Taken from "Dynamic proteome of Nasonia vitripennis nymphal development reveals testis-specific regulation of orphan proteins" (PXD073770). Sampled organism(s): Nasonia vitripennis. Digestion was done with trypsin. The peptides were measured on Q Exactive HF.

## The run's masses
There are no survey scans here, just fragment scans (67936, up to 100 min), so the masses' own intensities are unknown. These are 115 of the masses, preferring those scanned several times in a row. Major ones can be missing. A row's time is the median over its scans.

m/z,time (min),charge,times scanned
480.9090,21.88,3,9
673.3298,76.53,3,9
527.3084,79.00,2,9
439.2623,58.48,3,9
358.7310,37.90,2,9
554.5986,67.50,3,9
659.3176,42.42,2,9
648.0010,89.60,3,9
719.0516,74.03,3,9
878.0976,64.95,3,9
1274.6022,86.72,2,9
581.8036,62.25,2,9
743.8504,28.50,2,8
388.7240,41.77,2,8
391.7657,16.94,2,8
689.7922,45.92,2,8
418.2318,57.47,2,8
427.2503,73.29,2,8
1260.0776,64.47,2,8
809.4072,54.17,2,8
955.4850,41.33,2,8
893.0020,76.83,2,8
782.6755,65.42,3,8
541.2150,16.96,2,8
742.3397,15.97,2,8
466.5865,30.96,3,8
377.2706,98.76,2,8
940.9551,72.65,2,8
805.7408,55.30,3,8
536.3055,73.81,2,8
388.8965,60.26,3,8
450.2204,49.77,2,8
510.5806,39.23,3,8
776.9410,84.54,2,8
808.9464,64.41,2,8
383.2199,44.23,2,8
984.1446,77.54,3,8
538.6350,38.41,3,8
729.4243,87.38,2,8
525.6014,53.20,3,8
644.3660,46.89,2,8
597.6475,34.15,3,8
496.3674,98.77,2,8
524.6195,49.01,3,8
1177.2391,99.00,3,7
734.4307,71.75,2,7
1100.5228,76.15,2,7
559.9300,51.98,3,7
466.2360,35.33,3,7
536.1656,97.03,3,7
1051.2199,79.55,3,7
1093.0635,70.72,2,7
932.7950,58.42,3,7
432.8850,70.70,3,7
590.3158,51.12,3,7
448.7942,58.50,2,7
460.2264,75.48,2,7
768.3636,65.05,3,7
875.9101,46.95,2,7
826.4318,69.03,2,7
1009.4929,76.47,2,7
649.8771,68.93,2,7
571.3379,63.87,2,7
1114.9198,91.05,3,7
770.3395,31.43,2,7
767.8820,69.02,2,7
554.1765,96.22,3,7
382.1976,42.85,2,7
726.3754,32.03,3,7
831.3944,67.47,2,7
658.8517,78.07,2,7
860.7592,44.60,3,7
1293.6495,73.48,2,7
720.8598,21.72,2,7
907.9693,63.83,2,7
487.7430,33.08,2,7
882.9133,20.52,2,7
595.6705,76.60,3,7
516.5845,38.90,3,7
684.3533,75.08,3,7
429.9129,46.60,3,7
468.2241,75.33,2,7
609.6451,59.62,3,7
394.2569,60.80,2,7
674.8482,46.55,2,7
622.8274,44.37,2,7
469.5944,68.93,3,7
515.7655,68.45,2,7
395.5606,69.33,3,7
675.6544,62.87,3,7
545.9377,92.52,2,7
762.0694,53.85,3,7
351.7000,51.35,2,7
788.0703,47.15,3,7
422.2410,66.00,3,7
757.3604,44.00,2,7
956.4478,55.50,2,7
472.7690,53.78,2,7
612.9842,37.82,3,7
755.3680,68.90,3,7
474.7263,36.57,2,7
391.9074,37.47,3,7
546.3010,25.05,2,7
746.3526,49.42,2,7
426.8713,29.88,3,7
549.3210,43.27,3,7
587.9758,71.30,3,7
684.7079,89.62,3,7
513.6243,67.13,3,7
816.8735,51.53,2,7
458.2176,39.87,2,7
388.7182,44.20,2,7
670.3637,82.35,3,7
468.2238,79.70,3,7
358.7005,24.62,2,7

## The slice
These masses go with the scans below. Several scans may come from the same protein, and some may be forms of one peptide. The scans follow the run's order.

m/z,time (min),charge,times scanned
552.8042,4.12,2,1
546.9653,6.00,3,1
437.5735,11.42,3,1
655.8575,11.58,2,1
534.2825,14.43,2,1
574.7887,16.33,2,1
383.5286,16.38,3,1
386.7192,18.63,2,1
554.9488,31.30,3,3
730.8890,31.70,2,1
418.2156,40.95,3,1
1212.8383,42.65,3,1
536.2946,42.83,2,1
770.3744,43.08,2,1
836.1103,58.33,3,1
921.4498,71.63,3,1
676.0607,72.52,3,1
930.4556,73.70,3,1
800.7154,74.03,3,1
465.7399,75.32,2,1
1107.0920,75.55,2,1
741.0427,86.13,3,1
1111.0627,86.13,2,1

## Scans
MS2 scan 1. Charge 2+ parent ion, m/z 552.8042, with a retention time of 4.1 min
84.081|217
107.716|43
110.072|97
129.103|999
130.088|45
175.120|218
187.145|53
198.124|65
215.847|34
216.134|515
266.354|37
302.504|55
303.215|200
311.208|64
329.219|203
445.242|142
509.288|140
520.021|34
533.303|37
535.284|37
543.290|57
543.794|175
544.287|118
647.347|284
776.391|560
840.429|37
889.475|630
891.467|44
Peak labels: 889.475 y7 | 776.391 y6 | 216.134 b2 | 647.347 y5 | 175.120 y1 | 84.081 immonium K-NH3 | 329.219 b3 | 303.215 y2 | 543.794 parent-H2O++ | 445.242 y7++ | 509.288 y8++ | 544.287 parent-NH3++ | 198.124 b2-H2O | 311.208 b3-H2O | 533.303 y4
Peptide: SKIENTEKR (confidence 99%)

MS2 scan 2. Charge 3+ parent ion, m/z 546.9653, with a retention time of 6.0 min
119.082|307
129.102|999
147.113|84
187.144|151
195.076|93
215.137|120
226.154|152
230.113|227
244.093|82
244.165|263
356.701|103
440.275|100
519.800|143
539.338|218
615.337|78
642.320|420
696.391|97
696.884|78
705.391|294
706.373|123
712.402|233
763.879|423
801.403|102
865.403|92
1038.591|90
Peak labels: 129.102 y1-H2O | 705.391 y12++ | 244.165 y2 | 712.402 y6 | 230.113 b2 | 226.154 y2-H2O | 519.800 y9++ | 356.701 y6++ | 696.391 y12-H2O++ | 1038.591 y9 | 147.113 y1 | 696.884 y12-NH3++
Peptide: TQNEKPKTPNEKPK (confidence 90%)

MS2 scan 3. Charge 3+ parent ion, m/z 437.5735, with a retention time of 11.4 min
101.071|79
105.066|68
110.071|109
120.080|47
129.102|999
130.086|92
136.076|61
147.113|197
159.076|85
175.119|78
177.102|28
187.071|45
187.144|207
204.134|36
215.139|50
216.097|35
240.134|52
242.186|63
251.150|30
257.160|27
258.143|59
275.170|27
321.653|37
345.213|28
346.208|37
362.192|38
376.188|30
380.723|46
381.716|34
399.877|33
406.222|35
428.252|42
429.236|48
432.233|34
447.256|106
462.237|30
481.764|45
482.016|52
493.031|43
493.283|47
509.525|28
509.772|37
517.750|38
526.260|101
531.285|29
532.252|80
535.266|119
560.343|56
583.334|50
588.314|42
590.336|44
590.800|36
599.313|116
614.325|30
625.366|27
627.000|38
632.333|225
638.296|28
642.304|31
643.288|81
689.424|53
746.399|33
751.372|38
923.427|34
Peak labels: 129.102 y1-H2O | 147.113 y1 | 535.266 y9++ | 599.313 y10++ | 110.071 immonium H | 447.256 y4 | 526.260 y9-H2O++ | 130.086 y1-NH3 | 101.071 immonium Q | 242.186 b2 | 258.143 y2-NH3 | 560.343 y5 | 751.372 b6 | 346.208 y3 | 509.772 b9-H2O++ | 590.800 y10-NH3++ | 406.222 y7++ | 399.877 y10+++ | 462.237 y8-NH3++ | 376.188 b6++ | 275.170 y2 | 257.160 y2-H2O
Peptide: LKEENHLTAQK (confidence 99%)

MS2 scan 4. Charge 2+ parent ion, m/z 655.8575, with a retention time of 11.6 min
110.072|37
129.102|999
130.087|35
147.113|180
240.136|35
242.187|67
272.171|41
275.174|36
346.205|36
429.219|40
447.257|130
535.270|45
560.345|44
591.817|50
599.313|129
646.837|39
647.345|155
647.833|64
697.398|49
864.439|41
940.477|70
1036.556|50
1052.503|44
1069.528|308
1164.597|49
The same neutral mass as scan 3, in a different charge state and at about the same time. The peaks in common include that scan's b2, y1, y2, y3, y4, y5, y9++ and y10++.
Peak labels: 129.102 y1-H2O | 1069.528 y9 | 147.113 y1 | 647.345 parent-NH3++ | 447.257 y4 | 599.313 y10++ | 940.477 y8 | 242.187 b2 | 1036.556 b9 | 1164.597 b10 | 697.398 y6 | 535.270 y9++ | 560.345 y5 | 1052.503 y9-NH3 | 110.072 immonium H | 275.174 y2 | 346.205 y3 | 130.087 y1-NH3
Peptide: LKEENHLTAQK (confidence 99%)

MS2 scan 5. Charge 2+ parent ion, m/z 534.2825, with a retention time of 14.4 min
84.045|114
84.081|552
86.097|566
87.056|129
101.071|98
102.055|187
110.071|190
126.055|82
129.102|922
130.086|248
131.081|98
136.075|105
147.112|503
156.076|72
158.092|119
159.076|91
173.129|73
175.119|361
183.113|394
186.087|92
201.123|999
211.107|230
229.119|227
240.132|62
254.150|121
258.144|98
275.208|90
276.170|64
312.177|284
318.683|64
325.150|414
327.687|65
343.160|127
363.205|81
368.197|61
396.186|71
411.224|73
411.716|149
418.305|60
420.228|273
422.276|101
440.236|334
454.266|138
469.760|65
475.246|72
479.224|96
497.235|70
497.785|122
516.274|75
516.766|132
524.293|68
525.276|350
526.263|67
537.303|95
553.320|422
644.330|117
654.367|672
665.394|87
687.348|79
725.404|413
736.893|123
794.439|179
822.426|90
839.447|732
Peak labels: 201.123 a2 | 839.447 y7 | 654.367 y5 | 86.097 immonium L/I | 553.320 y4 | 325.150 b3-H2O | 725.404 y6 | 175.119 y1 | 525.276 parent-H2O++ | 440.236 y3 | 312.177 y2 | 420.228 y7++ | 211.107 b2-H2O | 229.119 b2 | 110.071 immonium H | 102.055 a1 | 411.716 y7-NH3++ | 87.056 immonium N | 343.160 b3 | 158.092 y1-NH3 | 84.045 immonium E-H2O | 101.071 immonium Q | 186.087 int(NA) | 822.426 y7-NH3 | 363.205 y6++ | 411.224 y7-H2O++ | 396.186 b4-H2O | 497.235 b5-H2O | 327.687 y5++ | 469.760 y8++ | 318.683 y5-H2O++
Peptide: EVNATLQHR (confidence 99%)
Probably mixed in: ASIEKDFKK/2 at m/z 533.30, with 147.112 y1 | 159.076 b2 | 275.208 y2 | 422.276 y3 | 537.303 y4 | 665.394 y5 | 794.439 y6

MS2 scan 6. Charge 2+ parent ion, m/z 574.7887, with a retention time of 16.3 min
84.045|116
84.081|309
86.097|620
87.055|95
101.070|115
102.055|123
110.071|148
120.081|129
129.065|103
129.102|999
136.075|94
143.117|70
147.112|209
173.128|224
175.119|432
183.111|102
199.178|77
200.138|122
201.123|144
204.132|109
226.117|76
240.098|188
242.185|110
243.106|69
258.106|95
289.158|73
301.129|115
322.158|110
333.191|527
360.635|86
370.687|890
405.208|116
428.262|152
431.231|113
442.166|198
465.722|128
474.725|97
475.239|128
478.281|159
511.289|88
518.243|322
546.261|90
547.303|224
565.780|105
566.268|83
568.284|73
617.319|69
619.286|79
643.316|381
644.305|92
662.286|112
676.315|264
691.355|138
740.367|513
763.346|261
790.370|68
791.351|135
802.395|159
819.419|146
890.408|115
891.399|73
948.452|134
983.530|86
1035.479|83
Peak labels: 86.097 immonium L/I | 175.119 y1 | 518.243 y8++ | 84.081 immonium K-NH3 | 173.128 a2 | 802.395 y6-NH3 | 819.419 y6 | 201.123 b2 | 691.355 y5 | 948.452 y7 | 465.722 y7-H2O++ | 102.055 immonium E | 84.045 immonium E-H2O | 101.070 immonium Q | 565.780 parent-H2O++ | 183.111 b2-H2O | 474.725 y7++ | 566.268 parent-NH3++ | 1035.479 y8
Peptide: LSEQDC(cam)IKR (confidence 99%)
Probably mixed in: AKIQDKEGIPPDQQR/3 at m/z 574.98, with 200.138 b2 | 431.231 y3 | 546.261 y4 | 643.316 y5 | 740.367 y6

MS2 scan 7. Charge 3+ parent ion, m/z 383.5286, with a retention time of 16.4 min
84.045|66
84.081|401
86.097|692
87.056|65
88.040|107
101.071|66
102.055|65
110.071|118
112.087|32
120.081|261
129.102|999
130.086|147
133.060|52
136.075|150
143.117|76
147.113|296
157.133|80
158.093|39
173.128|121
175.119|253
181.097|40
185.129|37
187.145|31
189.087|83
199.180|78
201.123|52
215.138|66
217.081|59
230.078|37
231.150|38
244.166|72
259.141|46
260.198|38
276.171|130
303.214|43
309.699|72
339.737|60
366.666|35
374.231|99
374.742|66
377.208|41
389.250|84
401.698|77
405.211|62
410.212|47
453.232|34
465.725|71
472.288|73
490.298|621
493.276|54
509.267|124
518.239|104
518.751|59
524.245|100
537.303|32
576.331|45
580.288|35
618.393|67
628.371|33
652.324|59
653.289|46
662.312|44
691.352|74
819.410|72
Same neutral mass as scan 6, in a different charge state and at about the same time. Shared peaks include that scan's b2, y1, y5, y6 and y8++.
Peak labels: 86.097 immonium L/I | 84.081 immonium K-NH3 | 175.119 y1 | 173.128 a2 | 88.040 immonium D | 518.239 y8++ | 401.698 y6-NH3++ | 691.352 y5 | 819.410 y6 | 465.725 y7-H2O++ | 84.045 immonium E-H2O | 101.071 immonium Q | 102.055 immonium E | 201.123 b2 | 410.212 y6++ | 576.331 y4 | 303.214 y2 | 158.093 y1-NH3 | 112.087 immonium R-NH3
Peptide: LSEQDC(cam)IKR (confidence 99%)

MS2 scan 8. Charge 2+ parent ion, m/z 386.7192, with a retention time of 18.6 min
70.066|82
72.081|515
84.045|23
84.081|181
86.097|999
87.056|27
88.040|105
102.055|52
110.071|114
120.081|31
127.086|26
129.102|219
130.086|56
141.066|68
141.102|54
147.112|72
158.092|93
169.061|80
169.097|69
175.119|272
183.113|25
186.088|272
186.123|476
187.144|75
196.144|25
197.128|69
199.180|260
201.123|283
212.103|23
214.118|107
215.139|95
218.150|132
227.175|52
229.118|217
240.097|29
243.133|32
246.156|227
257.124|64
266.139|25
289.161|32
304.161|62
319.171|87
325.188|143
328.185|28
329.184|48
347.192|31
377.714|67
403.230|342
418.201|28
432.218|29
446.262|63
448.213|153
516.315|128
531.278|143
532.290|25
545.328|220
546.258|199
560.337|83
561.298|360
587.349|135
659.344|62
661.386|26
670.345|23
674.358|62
Peak labels: 86.097 immonium L/I | 72.081 immonium V | 403.230 y3 | 186.088 b2 | 175.119 y1 | 587.349 y5 | 516.315 y4 | 158.092 a2 | 169.061 b2-NH3 | 377.714 parent-H2O++ | 257.124 b3 | 304.161 y2 | 102.055 immonium E | 240.097 b3-NH3 | 87.056 immonium N | 84.045 immonium E-H2O
Peptide: ANALVER (confidence 98%)

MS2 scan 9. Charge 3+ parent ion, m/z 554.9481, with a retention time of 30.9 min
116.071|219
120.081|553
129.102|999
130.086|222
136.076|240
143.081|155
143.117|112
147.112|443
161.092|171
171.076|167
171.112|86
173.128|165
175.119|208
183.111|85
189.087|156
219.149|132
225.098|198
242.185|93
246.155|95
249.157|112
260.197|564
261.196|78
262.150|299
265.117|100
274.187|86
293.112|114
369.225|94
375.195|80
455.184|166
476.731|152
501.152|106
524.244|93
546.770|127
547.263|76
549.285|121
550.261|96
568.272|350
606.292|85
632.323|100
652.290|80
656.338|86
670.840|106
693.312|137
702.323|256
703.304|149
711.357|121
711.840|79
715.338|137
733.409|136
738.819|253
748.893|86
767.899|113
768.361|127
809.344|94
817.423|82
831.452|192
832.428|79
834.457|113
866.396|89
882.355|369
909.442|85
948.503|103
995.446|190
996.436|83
Peak labels: 129.102 y1-H2O | 260.197 y2 | 120.081 immonium F | 147.112 y1 | 568.272 b5 | 702.323 b12++ | 130.086 y1-NH3 | 225.098 b2 | 455.184 b4 | 693.312 b12-H2O++ | 715.338 b6 | 733.409 y6 | 711.357 y12-NH3++ | 834.457 y7 | 948.503 y8 | 550.261 b5-H2O | 242.185 y2-H2O | 817.423 y7-NH3
Peptide: HSTELFNTTKEDLK (confidence 99%)

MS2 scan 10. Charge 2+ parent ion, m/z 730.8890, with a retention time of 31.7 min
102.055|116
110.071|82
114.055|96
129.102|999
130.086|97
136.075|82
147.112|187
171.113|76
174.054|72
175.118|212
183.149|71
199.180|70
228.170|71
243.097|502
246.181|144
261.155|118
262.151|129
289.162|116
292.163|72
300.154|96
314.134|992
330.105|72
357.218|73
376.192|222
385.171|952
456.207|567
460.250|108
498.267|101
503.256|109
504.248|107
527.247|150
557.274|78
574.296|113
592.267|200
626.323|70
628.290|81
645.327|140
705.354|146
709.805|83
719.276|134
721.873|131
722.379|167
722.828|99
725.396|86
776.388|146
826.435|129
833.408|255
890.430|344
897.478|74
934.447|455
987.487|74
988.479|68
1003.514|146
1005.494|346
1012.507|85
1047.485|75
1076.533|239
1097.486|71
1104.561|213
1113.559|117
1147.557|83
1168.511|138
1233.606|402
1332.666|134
Peak labels: 1233.606 y11 | 890.430 y8 | 376.192 y3 | 1104.561 y10 | 175.118 y1 | 592.267 y5 | 722.379 parent-NH3++ | 1003.514 y9 | 776.388 y7 | 705.354 y6 | 1332.666 y12 | 102.055 immonium E | 289.162 y2 | 228.170 b2
Peptide: KVETLNAITDSNR (confidence 99%)

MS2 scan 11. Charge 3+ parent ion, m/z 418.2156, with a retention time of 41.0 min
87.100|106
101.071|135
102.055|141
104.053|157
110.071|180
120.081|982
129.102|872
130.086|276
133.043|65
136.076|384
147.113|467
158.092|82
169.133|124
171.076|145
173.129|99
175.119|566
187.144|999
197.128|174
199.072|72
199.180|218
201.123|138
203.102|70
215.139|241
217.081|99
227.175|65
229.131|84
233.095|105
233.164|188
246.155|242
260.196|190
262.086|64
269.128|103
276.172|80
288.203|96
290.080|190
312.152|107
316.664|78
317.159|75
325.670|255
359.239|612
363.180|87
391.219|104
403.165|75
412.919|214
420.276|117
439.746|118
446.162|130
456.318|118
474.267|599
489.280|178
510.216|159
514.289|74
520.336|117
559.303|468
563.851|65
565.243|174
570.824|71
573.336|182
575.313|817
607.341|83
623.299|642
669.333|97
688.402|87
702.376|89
Peak labels: 120.081 immonium F | 575.313 y5 | 359.239 y3 | 474.267 y4 | 175.119 y1 | 246.155 y2 | 565.243 b4 | 102.055 immonium E | 688.402 y6 | 229.131 y2-NH3 | 158.092 y1-NH3 | 276.172 b2 | 403.165 int(C(cam)EI) | 133.043 immonium C(cam)
Peptide: FKC(cam)EITDLAR (confidence 99%)

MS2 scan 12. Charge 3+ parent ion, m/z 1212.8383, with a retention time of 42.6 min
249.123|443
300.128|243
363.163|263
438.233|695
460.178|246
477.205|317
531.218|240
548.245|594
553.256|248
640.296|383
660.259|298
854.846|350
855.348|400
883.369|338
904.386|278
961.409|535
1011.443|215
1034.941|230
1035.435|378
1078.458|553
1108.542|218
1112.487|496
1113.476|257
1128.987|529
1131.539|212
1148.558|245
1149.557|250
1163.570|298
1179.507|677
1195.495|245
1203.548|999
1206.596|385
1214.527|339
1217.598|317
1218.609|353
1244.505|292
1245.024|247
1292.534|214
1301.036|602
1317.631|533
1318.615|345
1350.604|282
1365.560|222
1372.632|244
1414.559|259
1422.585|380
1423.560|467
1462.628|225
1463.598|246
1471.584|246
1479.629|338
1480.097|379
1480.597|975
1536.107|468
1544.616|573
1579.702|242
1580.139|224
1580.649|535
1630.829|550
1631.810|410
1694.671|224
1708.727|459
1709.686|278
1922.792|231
Peak labels: 1480.597 b13 | 438.233 y3 | 1179.507 y20++ | 1301.036 y22++ | 548.245 b5 | 1544.616 y26++ | 1078.458 y18++ | 1580.649 y27++ iso1 | 961.409 y16++ | 1128.987 y19++ | 1112.487 y9 | 1536.107 y26-NH3++ | 1708.727 y14 | 249.123 b2 | 855.348 y14++ iso1 | 640.296 y5 | 1422.585 y24++ | 1480.097 y25++ | 1035.435 y17++ iso1 | 854.846 y14++ | 883.369 y7 | 1479.629 y12 | 477.205 b4 | 660.259 b6-NH3 | 1350.604 y11 | 904.386 y15++ | 363.163 b3 | 553.256 y4 | 1471.584 y25-NH3++ | 460.178 b4-NH3 | 300.128 int(NNA) | 531.218 b5-NH3 | 1034.941 y17++ | 1462.628 y12-NH3 | 1580.139 y27++ | 1365.560 y23++ | 1011.443 y8 | 1292.534 y22-NH3++
Peptide: TFNNAEDNENETTSFNVNDEHTTQNESDYQK at M+1 (confidence 98%)

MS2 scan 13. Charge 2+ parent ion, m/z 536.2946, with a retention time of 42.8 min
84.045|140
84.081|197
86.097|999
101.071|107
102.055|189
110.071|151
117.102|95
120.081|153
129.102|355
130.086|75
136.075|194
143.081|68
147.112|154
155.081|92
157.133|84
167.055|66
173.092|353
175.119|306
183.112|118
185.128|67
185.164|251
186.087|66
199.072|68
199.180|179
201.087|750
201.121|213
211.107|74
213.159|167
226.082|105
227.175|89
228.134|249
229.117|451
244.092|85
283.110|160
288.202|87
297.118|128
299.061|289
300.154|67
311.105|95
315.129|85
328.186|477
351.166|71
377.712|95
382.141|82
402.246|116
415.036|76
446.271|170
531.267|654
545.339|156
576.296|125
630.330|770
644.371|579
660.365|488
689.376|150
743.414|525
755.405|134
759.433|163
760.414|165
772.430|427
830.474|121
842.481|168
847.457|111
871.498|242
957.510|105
Peak labels: 86.097 immonium L/I | 201.087 b2 | 644.371 y5 | 772.430 y6 | 173.092 a2 | 175.119 y1 | 871.498 y7 | 102.055 immonium E | 84.045 immonium E-H2O | 755.405 y6-NH3 | 402.246 y3 | 101.071 immonium Q | 377.712 y6-H2O++ | 288.202 y2 | 300.154 b3
Peptide: AEVQLENLR (confidence 99%)

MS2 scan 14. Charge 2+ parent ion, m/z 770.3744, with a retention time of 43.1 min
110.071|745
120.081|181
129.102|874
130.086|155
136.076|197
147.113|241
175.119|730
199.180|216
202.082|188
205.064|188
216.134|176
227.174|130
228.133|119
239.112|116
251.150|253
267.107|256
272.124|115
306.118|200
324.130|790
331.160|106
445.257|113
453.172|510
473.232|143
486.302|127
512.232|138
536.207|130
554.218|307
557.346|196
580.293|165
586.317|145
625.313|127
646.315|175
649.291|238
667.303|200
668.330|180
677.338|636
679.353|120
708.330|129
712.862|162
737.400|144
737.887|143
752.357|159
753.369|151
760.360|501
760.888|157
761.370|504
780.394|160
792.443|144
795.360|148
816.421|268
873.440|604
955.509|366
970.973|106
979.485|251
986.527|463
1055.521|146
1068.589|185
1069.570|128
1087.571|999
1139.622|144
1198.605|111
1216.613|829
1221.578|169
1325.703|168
Peak labels: 1087.571 y9 | 1216.613 y10 | 324.130 b3 | 110.071 immonium H | 175.119 y1 | 677.338 y11++ | 873.440 y7 | 453.172 b4 | 761.370 parent-H2O++ | 760.360 y6 | 986.527 y8 | 554.218 b5 | 267.107 int(HE) | 649.291 b6-H2O | 199.180 int(LL-CO) | 306.118 b3-H2O | 667.303 b6 | 668.330 y11-H2O++ | 646.315 y5 | 712.862 y12++ | 780.394 b7 | 536.207 b5-H2O | 227.174 int(LL) | 1069.570 y9-H2O | 228.133 int(LN) | 239.112 int(HE-CO) | 1198.605 y10-H2O
Peptide: DAHETLLNNEIDR (confidence 99%)
Probably mixed in: SKDAAIYLVTSSASK/2 at m/z 770.91, with 147.113 y1 | 216.134 b2 | 331.160 b3 | 473.232 b5 | 580.293 y6 | 586.317 b6 | 792.443 y8 | 955.509 y9 | 1068.589 y10 | 1139.622 y11

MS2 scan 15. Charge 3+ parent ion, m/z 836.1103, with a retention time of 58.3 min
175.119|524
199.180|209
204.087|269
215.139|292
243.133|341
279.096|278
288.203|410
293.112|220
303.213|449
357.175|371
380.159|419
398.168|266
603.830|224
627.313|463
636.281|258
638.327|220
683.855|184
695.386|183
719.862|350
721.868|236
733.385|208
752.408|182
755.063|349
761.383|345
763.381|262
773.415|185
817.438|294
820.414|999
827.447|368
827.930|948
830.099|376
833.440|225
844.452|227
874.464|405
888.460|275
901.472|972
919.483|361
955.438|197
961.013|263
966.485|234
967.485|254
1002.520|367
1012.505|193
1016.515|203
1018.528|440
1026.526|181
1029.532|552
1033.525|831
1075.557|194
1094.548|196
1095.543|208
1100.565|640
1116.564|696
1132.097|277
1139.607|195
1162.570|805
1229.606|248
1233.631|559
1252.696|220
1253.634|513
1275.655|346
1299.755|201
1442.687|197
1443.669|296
Peak labels: 1116.564 y9 | 175.119 y1 | 1253.634 y10 | 627.313 y10++ | 1018.528 y17++ | 874.464 y7 | 830.099 parent-NH3+++ | 357.175 b3 | 1002.520 y8 | 755.063 y19+++ | 761.383 y6 | 243.133 b2 | 215.139 a2 | 1132.097 y19++ | 888.460 y15-NH3++ | 961.013 y16++ | 1252.696 b11 | 1139.607 b10 | 683.855 y11++ | 695.386 b12++ | 752.408 b13++ | 1026.526 b9
Peptide: LENLDKQNAILHNQIQELSER at M+1 (confidence 99%)

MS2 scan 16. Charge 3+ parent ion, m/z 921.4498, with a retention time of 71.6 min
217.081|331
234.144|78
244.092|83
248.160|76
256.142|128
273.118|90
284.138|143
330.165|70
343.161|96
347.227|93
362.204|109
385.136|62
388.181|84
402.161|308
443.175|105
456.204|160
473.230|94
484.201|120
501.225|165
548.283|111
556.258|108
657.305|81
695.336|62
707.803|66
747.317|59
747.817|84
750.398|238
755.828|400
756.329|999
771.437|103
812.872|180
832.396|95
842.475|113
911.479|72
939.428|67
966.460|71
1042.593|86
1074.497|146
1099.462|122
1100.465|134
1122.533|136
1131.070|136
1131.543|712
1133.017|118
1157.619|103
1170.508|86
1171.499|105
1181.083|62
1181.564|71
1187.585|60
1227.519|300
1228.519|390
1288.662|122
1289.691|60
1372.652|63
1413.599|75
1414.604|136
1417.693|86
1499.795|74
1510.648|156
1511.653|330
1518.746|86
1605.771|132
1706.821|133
Peak labels: 1131.543 y21++ | 1228.519 b12-NH3 iso1 | 402.161 b4 | 1227.519 b12-NH3 | 501.225 b5 | 1074.497 y20-NH3++ | 1122.533 y21-H2O++ | 1706.821 y16 | 1605.771 y15 | 1288.662 y12 | 484.201 b5-NH3 | 842.475 y8 | 556.258 int(PTDEL) | 443.175 int(PTDE) | 1157.619 y11 | 771.437 y7 | 343.161 int(NEV) | 347.227 y3 | 273.118 b3 | 1417.693 y13 | 1042.593 y10 | 1518.746 y14 | 657.305 int(PTDELT) | 234.144 y2 | 966.460 y18-NH3++ | 1181.083 y22++ | 385.136 b4-NH3
Peptide: TGNEVPTDELTSTEMDSLASSHIISK (confidence 90%)

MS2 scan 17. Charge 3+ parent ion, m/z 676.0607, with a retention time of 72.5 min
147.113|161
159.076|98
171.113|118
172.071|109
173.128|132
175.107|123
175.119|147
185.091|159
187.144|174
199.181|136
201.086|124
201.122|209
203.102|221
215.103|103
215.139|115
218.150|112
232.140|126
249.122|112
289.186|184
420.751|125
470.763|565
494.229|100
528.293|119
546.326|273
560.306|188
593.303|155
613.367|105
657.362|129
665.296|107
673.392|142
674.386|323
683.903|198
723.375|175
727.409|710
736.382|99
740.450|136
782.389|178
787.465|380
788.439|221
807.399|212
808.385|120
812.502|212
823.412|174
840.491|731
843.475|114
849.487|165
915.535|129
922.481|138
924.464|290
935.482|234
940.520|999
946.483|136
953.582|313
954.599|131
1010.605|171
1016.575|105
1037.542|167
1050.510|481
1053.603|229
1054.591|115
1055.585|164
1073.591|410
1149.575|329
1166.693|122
Peak labels: 940.520 b18++ | 840.491 b7 | 727.409 b6 | 1073.591 y11 | 787.465 y8 | 674.386 y7 | 953.582 b8 | 546.326 y6 | 812.502 a7 | 201.122 y2-NH3 | 289.186 y3 | 1010.605 b9 | 1055.585 y11-H2O | 147.113 y1 | 657.362 y7-NH3 | 915.535 y9 | 420.751 b7++ | 528.293 y11-H2O++ | 171.113 int(LG) | 218.150 y2 | 613.367 b5 | 1016.575 y10 | 159.076 int(GT)
Peptide: LRTELNLLGTQLQSAVAAK (confidence 99%)

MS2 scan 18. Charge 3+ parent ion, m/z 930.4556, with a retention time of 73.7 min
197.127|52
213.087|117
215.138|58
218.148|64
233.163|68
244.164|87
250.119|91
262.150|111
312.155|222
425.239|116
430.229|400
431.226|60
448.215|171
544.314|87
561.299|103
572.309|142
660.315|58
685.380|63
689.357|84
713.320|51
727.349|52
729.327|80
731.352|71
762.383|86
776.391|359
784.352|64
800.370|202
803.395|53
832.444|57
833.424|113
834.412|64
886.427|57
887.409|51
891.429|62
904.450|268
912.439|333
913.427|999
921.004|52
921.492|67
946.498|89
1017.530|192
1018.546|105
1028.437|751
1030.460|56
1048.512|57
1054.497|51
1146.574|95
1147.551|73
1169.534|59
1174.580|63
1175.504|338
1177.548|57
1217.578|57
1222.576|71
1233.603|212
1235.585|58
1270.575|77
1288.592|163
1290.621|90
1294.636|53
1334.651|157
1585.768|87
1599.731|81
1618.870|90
Peak labels: 776.391 y7 | 904.450 y8 | 1233.603 y11 | 1017.530 y9 | 448.215 y4 | 1334.651 y12 | 833.424 b7 | 262.150 y2 | 561.299 y5 | 1146.574 y10 | 250.119 a2 | 1290.621 b11 | 946.498 b8 | 762.383 b6 | 689.357 y6 | 886.427 y8-H2O | 727.349 b12++ | 887.409 y8-NH3
Peptide: NYQDKLALTENYTSELQSQLGESR at M+2 (confidence 99%)

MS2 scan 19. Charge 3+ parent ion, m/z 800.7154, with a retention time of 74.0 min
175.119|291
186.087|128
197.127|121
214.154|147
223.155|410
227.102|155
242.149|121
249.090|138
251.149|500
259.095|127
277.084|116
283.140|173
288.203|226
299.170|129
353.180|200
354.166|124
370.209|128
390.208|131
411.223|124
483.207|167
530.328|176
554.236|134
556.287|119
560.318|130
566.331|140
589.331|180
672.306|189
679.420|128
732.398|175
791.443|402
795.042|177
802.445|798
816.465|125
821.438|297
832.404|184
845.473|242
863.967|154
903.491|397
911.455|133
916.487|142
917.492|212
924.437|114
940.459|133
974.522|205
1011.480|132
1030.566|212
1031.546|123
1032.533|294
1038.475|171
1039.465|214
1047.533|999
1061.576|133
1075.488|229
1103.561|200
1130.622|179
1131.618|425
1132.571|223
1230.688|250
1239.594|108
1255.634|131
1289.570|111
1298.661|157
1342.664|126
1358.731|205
Peak labels: 251.149 b2 | 223.155 a2 | 175.119 y1 | 845.473 y7 | 1075.488 y19++ | 288.203 y2 | 974.522 y8 | 832.404 y15++ | 795.042 parent-NH3+++ | 530.328 y4 | 732.398 y6 | 1255.634 y11 | 1342.664 y12 | 556.287 y9++ | 1289.570 b12
Peptide: HLEDELSSFSSGHELSDLELR (confidence 99%)

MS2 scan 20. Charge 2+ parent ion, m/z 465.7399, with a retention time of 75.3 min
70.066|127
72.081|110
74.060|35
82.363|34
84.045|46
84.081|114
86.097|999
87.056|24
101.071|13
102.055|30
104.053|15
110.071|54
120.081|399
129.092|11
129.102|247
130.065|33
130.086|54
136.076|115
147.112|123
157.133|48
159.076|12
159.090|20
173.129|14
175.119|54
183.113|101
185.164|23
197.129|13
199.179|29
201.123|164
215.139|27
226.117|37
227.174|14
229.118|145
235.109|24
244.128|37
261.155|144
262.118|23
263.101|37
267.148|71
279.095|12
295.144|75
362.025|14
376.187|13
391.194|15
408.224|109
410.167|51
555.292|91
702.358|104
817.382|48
Peak labels: 86.097 immonium L/I | 120.081 immonium F | 129.102 y1-H2O | 201.123 a2 | 229.118 b2 | 261.155 y2 | 147.112 y1 | 84.081 immonium K-NH3 | 408.224 y3 | 702.358 y5 | 555.292 y4 | 295.144 int(FF) | 267.148 int(FF-CO) | 130.086 y1-NH3 | 410.167 int(DFF) | 817.382 y6 | 263.101 int(DF) | 244.128 y2-NH3 | 235.109 int(DF-CO) | 87.056 immonium N | 262.118 int(FN) | 391.194 y3-NH3 | 376.187 b3
Peptide: LDFFFNK (confidence 99%)

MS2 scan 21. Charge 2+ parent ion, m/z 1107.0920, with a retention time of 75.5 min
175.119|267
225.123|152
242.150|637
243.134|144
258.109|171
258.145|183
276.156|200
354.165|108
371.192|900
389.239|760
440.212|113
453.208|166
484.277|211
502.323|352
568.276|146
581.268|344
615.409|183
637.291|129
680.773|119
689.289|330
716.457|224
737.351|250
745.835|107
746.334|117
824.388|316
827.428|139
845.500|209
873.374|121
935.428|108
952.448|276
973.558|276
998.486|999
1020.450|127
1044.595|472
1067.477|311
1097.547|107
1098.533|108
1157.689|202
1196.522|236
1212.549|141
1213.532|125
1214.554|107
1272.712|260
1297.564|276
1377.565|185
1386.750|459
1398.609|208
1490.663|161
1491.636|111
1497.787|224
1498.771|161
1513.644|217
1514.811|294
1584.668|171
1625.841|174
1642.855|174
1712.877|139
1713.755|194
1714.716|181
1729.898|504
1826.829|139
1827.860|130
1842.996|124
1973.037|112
Peak labels: 371.192 b3 | 389.239 y3 | 242.150 b2 | 1729.898 y15 | 1044.595 y9 | 1386.750 y12 | 502.323 y4 | 1514.811 y13 | 973.558 y8 | 1272.712 y11 | 716.457 y6 | 1497.787 y13-NH3 | 484.277 b4 | 845.500 y7 | 1157.689 y10 | 276.156 y2 | 615.409 y5 | 258.145 y2-H2O | 1642.855 y14 | 1625.841 y14-NH3 | 258.109 int(QE) | 225.123 b2-NH3 | 243.134 int(EL) | 827.428 b7 | 1712.877 y15-NH3 | 1842.996 y16 | 354.165 b3-NH3
Peptide: LQELSQQNDLAQETLILEK (confidence 99%)

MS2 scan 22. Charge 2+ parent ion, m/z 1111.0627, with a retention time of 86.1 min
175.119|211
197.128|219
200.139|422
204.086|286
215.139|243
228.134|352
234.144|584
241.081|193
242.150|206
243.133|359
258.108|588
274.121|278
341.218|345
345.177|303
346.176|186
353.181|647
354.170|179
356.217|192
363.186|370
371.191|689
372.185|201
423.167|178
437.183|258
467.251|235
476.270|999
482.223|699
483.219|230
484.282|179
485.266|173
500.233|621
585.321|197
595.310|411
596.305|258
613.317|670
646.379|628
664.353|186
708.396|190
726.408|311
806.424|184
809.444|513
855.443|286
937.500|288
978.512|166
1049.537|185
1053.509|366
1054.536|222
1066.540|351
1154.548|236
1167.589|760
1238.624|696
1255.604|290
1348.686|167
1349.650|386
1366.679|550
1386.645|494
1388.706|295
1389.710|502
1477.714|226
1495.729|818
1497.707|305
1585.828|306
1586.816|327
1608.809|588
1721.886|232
Peak labels: 476.270 y4 | 1495.729 y13 | 1167.589 y10 | 482.223 b4-H2O | 1238.624 y11 | 371.191 b3 | 613.317 b5 | 353.181 b3-H2O | 646.379 y6 | 500.233 b4 | 258.108 int(QE) | 1608.809 y14 | 234.144 y2 | 1366.679 y12 | 809.444 y7 | 595.310 b5-H2O | 1349.650 y12-NH3 | 363.186 y3 | 243.133 b2 | 1066.540 y9 | 726.408 b6 | 345.177 y3-H2O | 937.500 y8 | 855.443 b7 | 215.139 a2 | 1721.886 y15 | 1477.714 y13-H2O | 1054.536 b9 | 242.150 int(LQ) | 585.321 a5 | 356.217 int(ELL) | 708.396 b6-H2O | 354.170 b3-NH3 | 1348.686 y12-H2O
Peptide: ELQELLEQATEQYGILESK (confidence 99%)

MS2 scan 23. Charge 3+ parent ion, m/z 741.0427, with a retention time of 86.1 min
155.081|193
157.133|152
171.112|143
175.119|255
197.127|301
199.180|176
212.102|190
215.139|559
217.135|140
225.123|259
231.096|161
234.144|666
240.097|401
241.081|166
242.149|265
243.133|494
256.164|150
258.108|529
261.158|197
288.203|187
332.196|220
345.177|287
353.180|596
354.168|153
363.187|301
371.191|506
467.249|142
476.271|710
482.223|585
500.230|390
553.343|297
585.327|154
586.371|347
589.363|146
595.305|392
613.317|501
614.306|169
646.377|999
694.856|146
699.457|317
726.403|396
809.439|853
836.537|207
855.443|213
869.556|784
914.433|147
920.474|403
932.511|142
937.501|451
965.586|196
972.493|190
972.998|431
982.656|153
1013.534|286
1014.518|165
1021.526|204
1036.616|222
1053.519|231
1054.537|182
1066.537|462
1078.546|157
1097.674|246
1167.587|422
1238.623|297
The same neutral mass as scan 22, at another charge and at about the same time. Shared peaks include that scan's y3, y4, y6, y7, y8, y9, y10 and y11.
Peak labels: 646.377 y6 | 809.439 y7 | 476.271 y4 | 234.144 y2 | 353.180 b3-H2O | 482.223 b4-H2O | 215.139 a2 | 258.108 int(QE) | 371.191 b3 | 613.317 b5 | 243.133 b2 | 1066.537 y9 | 937.501 y8 | 1167.587 y10 | 920.474 y8-NH3 | 240.097 int(QE-H2O) | 726.403 b6 | 595.305 b5-H2O | 500.230 b4 | 363.187 y3 | 1238.623 y11 | 345.177 y3-H2O | 242.149 int(LQ) | 225.123 b2-H2O | 855.443 b7 | 1054.537 b9 | 231.096 int(TE) | 585.327 a5 | 354.168 b3-NH3 | 171.112 int(GI)
Peptide: ELQELLEQATEQYGILESK (confidence 99%)
Probably mixed in: IFALAEGILPPIAR/2 at m/z 740.95, with 175.119 y1 | 261.158 b2 | 332.196 b3 | 553.343 y5 | 836.537 y8 | 1036.616 y10

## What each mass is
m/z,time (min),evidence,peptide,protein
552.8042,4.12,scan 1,SKIENTEKR,Nucleoprotein TPR (A0A7M7PX75)
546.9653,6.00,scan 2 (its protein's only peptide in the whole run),TQNEKPKTPNEKPK,Partner of Y14 and mago (A0A7M7IT22) (rests on one peptide)
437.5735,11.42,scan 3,LKEENHLTAQK,Nucleoprotein TPR (A0A7M7PX75)
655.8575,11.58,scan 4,LKEENHLTAQK,Nucleoprotein TPR (A0A7M7PX75)
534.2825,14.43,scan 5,EVNATLQHR,Nucleoprotein TPR (A0A7M7PX75)
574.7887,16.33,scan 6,LSEQDC(cam)IKR,Nucleoprotein TPR (A0A7M7PX75)
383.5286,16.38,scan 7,LSEQDC(cam)IKR,Nucleoprotein TPR (A0A7M7PX75)
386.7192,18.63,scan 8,ANALVER,Nucleoprotein TPR (A0A7M7PX75)
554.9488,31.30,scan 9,HSTELFNTTKEDLK,Nucleoprotein TPR (A0A7M7PX75)
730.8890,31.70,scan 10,KVETLNAITDSNR,Nucleoprotein TPR (A0A7M7PX75)
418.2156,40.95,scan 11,FKC(cam)EITDLAR,Nucleoprotein TPR (A0A7M7PX75)
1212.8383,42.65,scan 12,TFNNAEDNENETTSFNVNDEHTTQNESDYQK at M+1,Nucleoprotein TPR (A0A7M7PX75)
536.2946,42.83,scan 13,AEVQLENLR,Nucleoprotein TPR (A0A7M7PX75)
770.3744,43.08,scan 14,DAHETLLNNEIDR,Nucleoprotein TPR (A0A7M7PX75)
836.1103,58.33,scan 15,LENLDKQNAILHNQIQELSER at M+1,Nucleoprotein TPR (A0A7M7PX75)
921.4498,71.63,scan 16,TGNEVPTDELTSTEMDSLASSHIISK,Nucleoprotein TPR (A0A7M7PX75)
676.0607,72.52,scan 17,LRTELNLLGTQLQSAVAAK,Nucleoprotein TPR (A0A7M7PX75)
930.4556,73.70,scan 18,NYQDKLALTENYTSELQSQLGESR at M+2,Nucleoprotein TPR (A0A7M7PX75)
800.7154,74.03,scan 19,HLEDELSSFSSGHELSDLELR,Nucleoprotein TPR (A0A7M7PX75)
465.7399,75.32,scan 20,LDFFFNK,Nucleoprotein TPR (A0A7M7PX75)
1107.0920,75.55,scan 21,LQELSQQNDLAQETLILEK,Nucleoprotein TPR (A0A7M7PX75)
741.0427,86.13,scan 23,ELQELLEQATEQYGILESK,Nucleoprotein TPR (A0A7M7PX75)
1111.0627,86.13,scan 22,ELQELLEQATEQYGILESK,Nucleoprotein TPR (A0A7M7PX75)

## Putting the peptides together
- Scans 1, 3, 4, 5, 6, 7, 8, 9, 10, 11, 12, 13, 14, 15, 16, 17, 18, 19, 20, 21, 22 and 23: 19 peptides of Nucleoprotein TPR (A0A7M7PX75). These scans cover residues 32-38, 77-100, 148-166, 252-260, 316-334, 493-502, 516-541, 640-670, 694-706, 784-792, 906-914, 988-1001, 1020-1040, 1098-1127, 1148-1168, 1239-1247, 1278-1290 and 1352-1358 of its 2352 residues.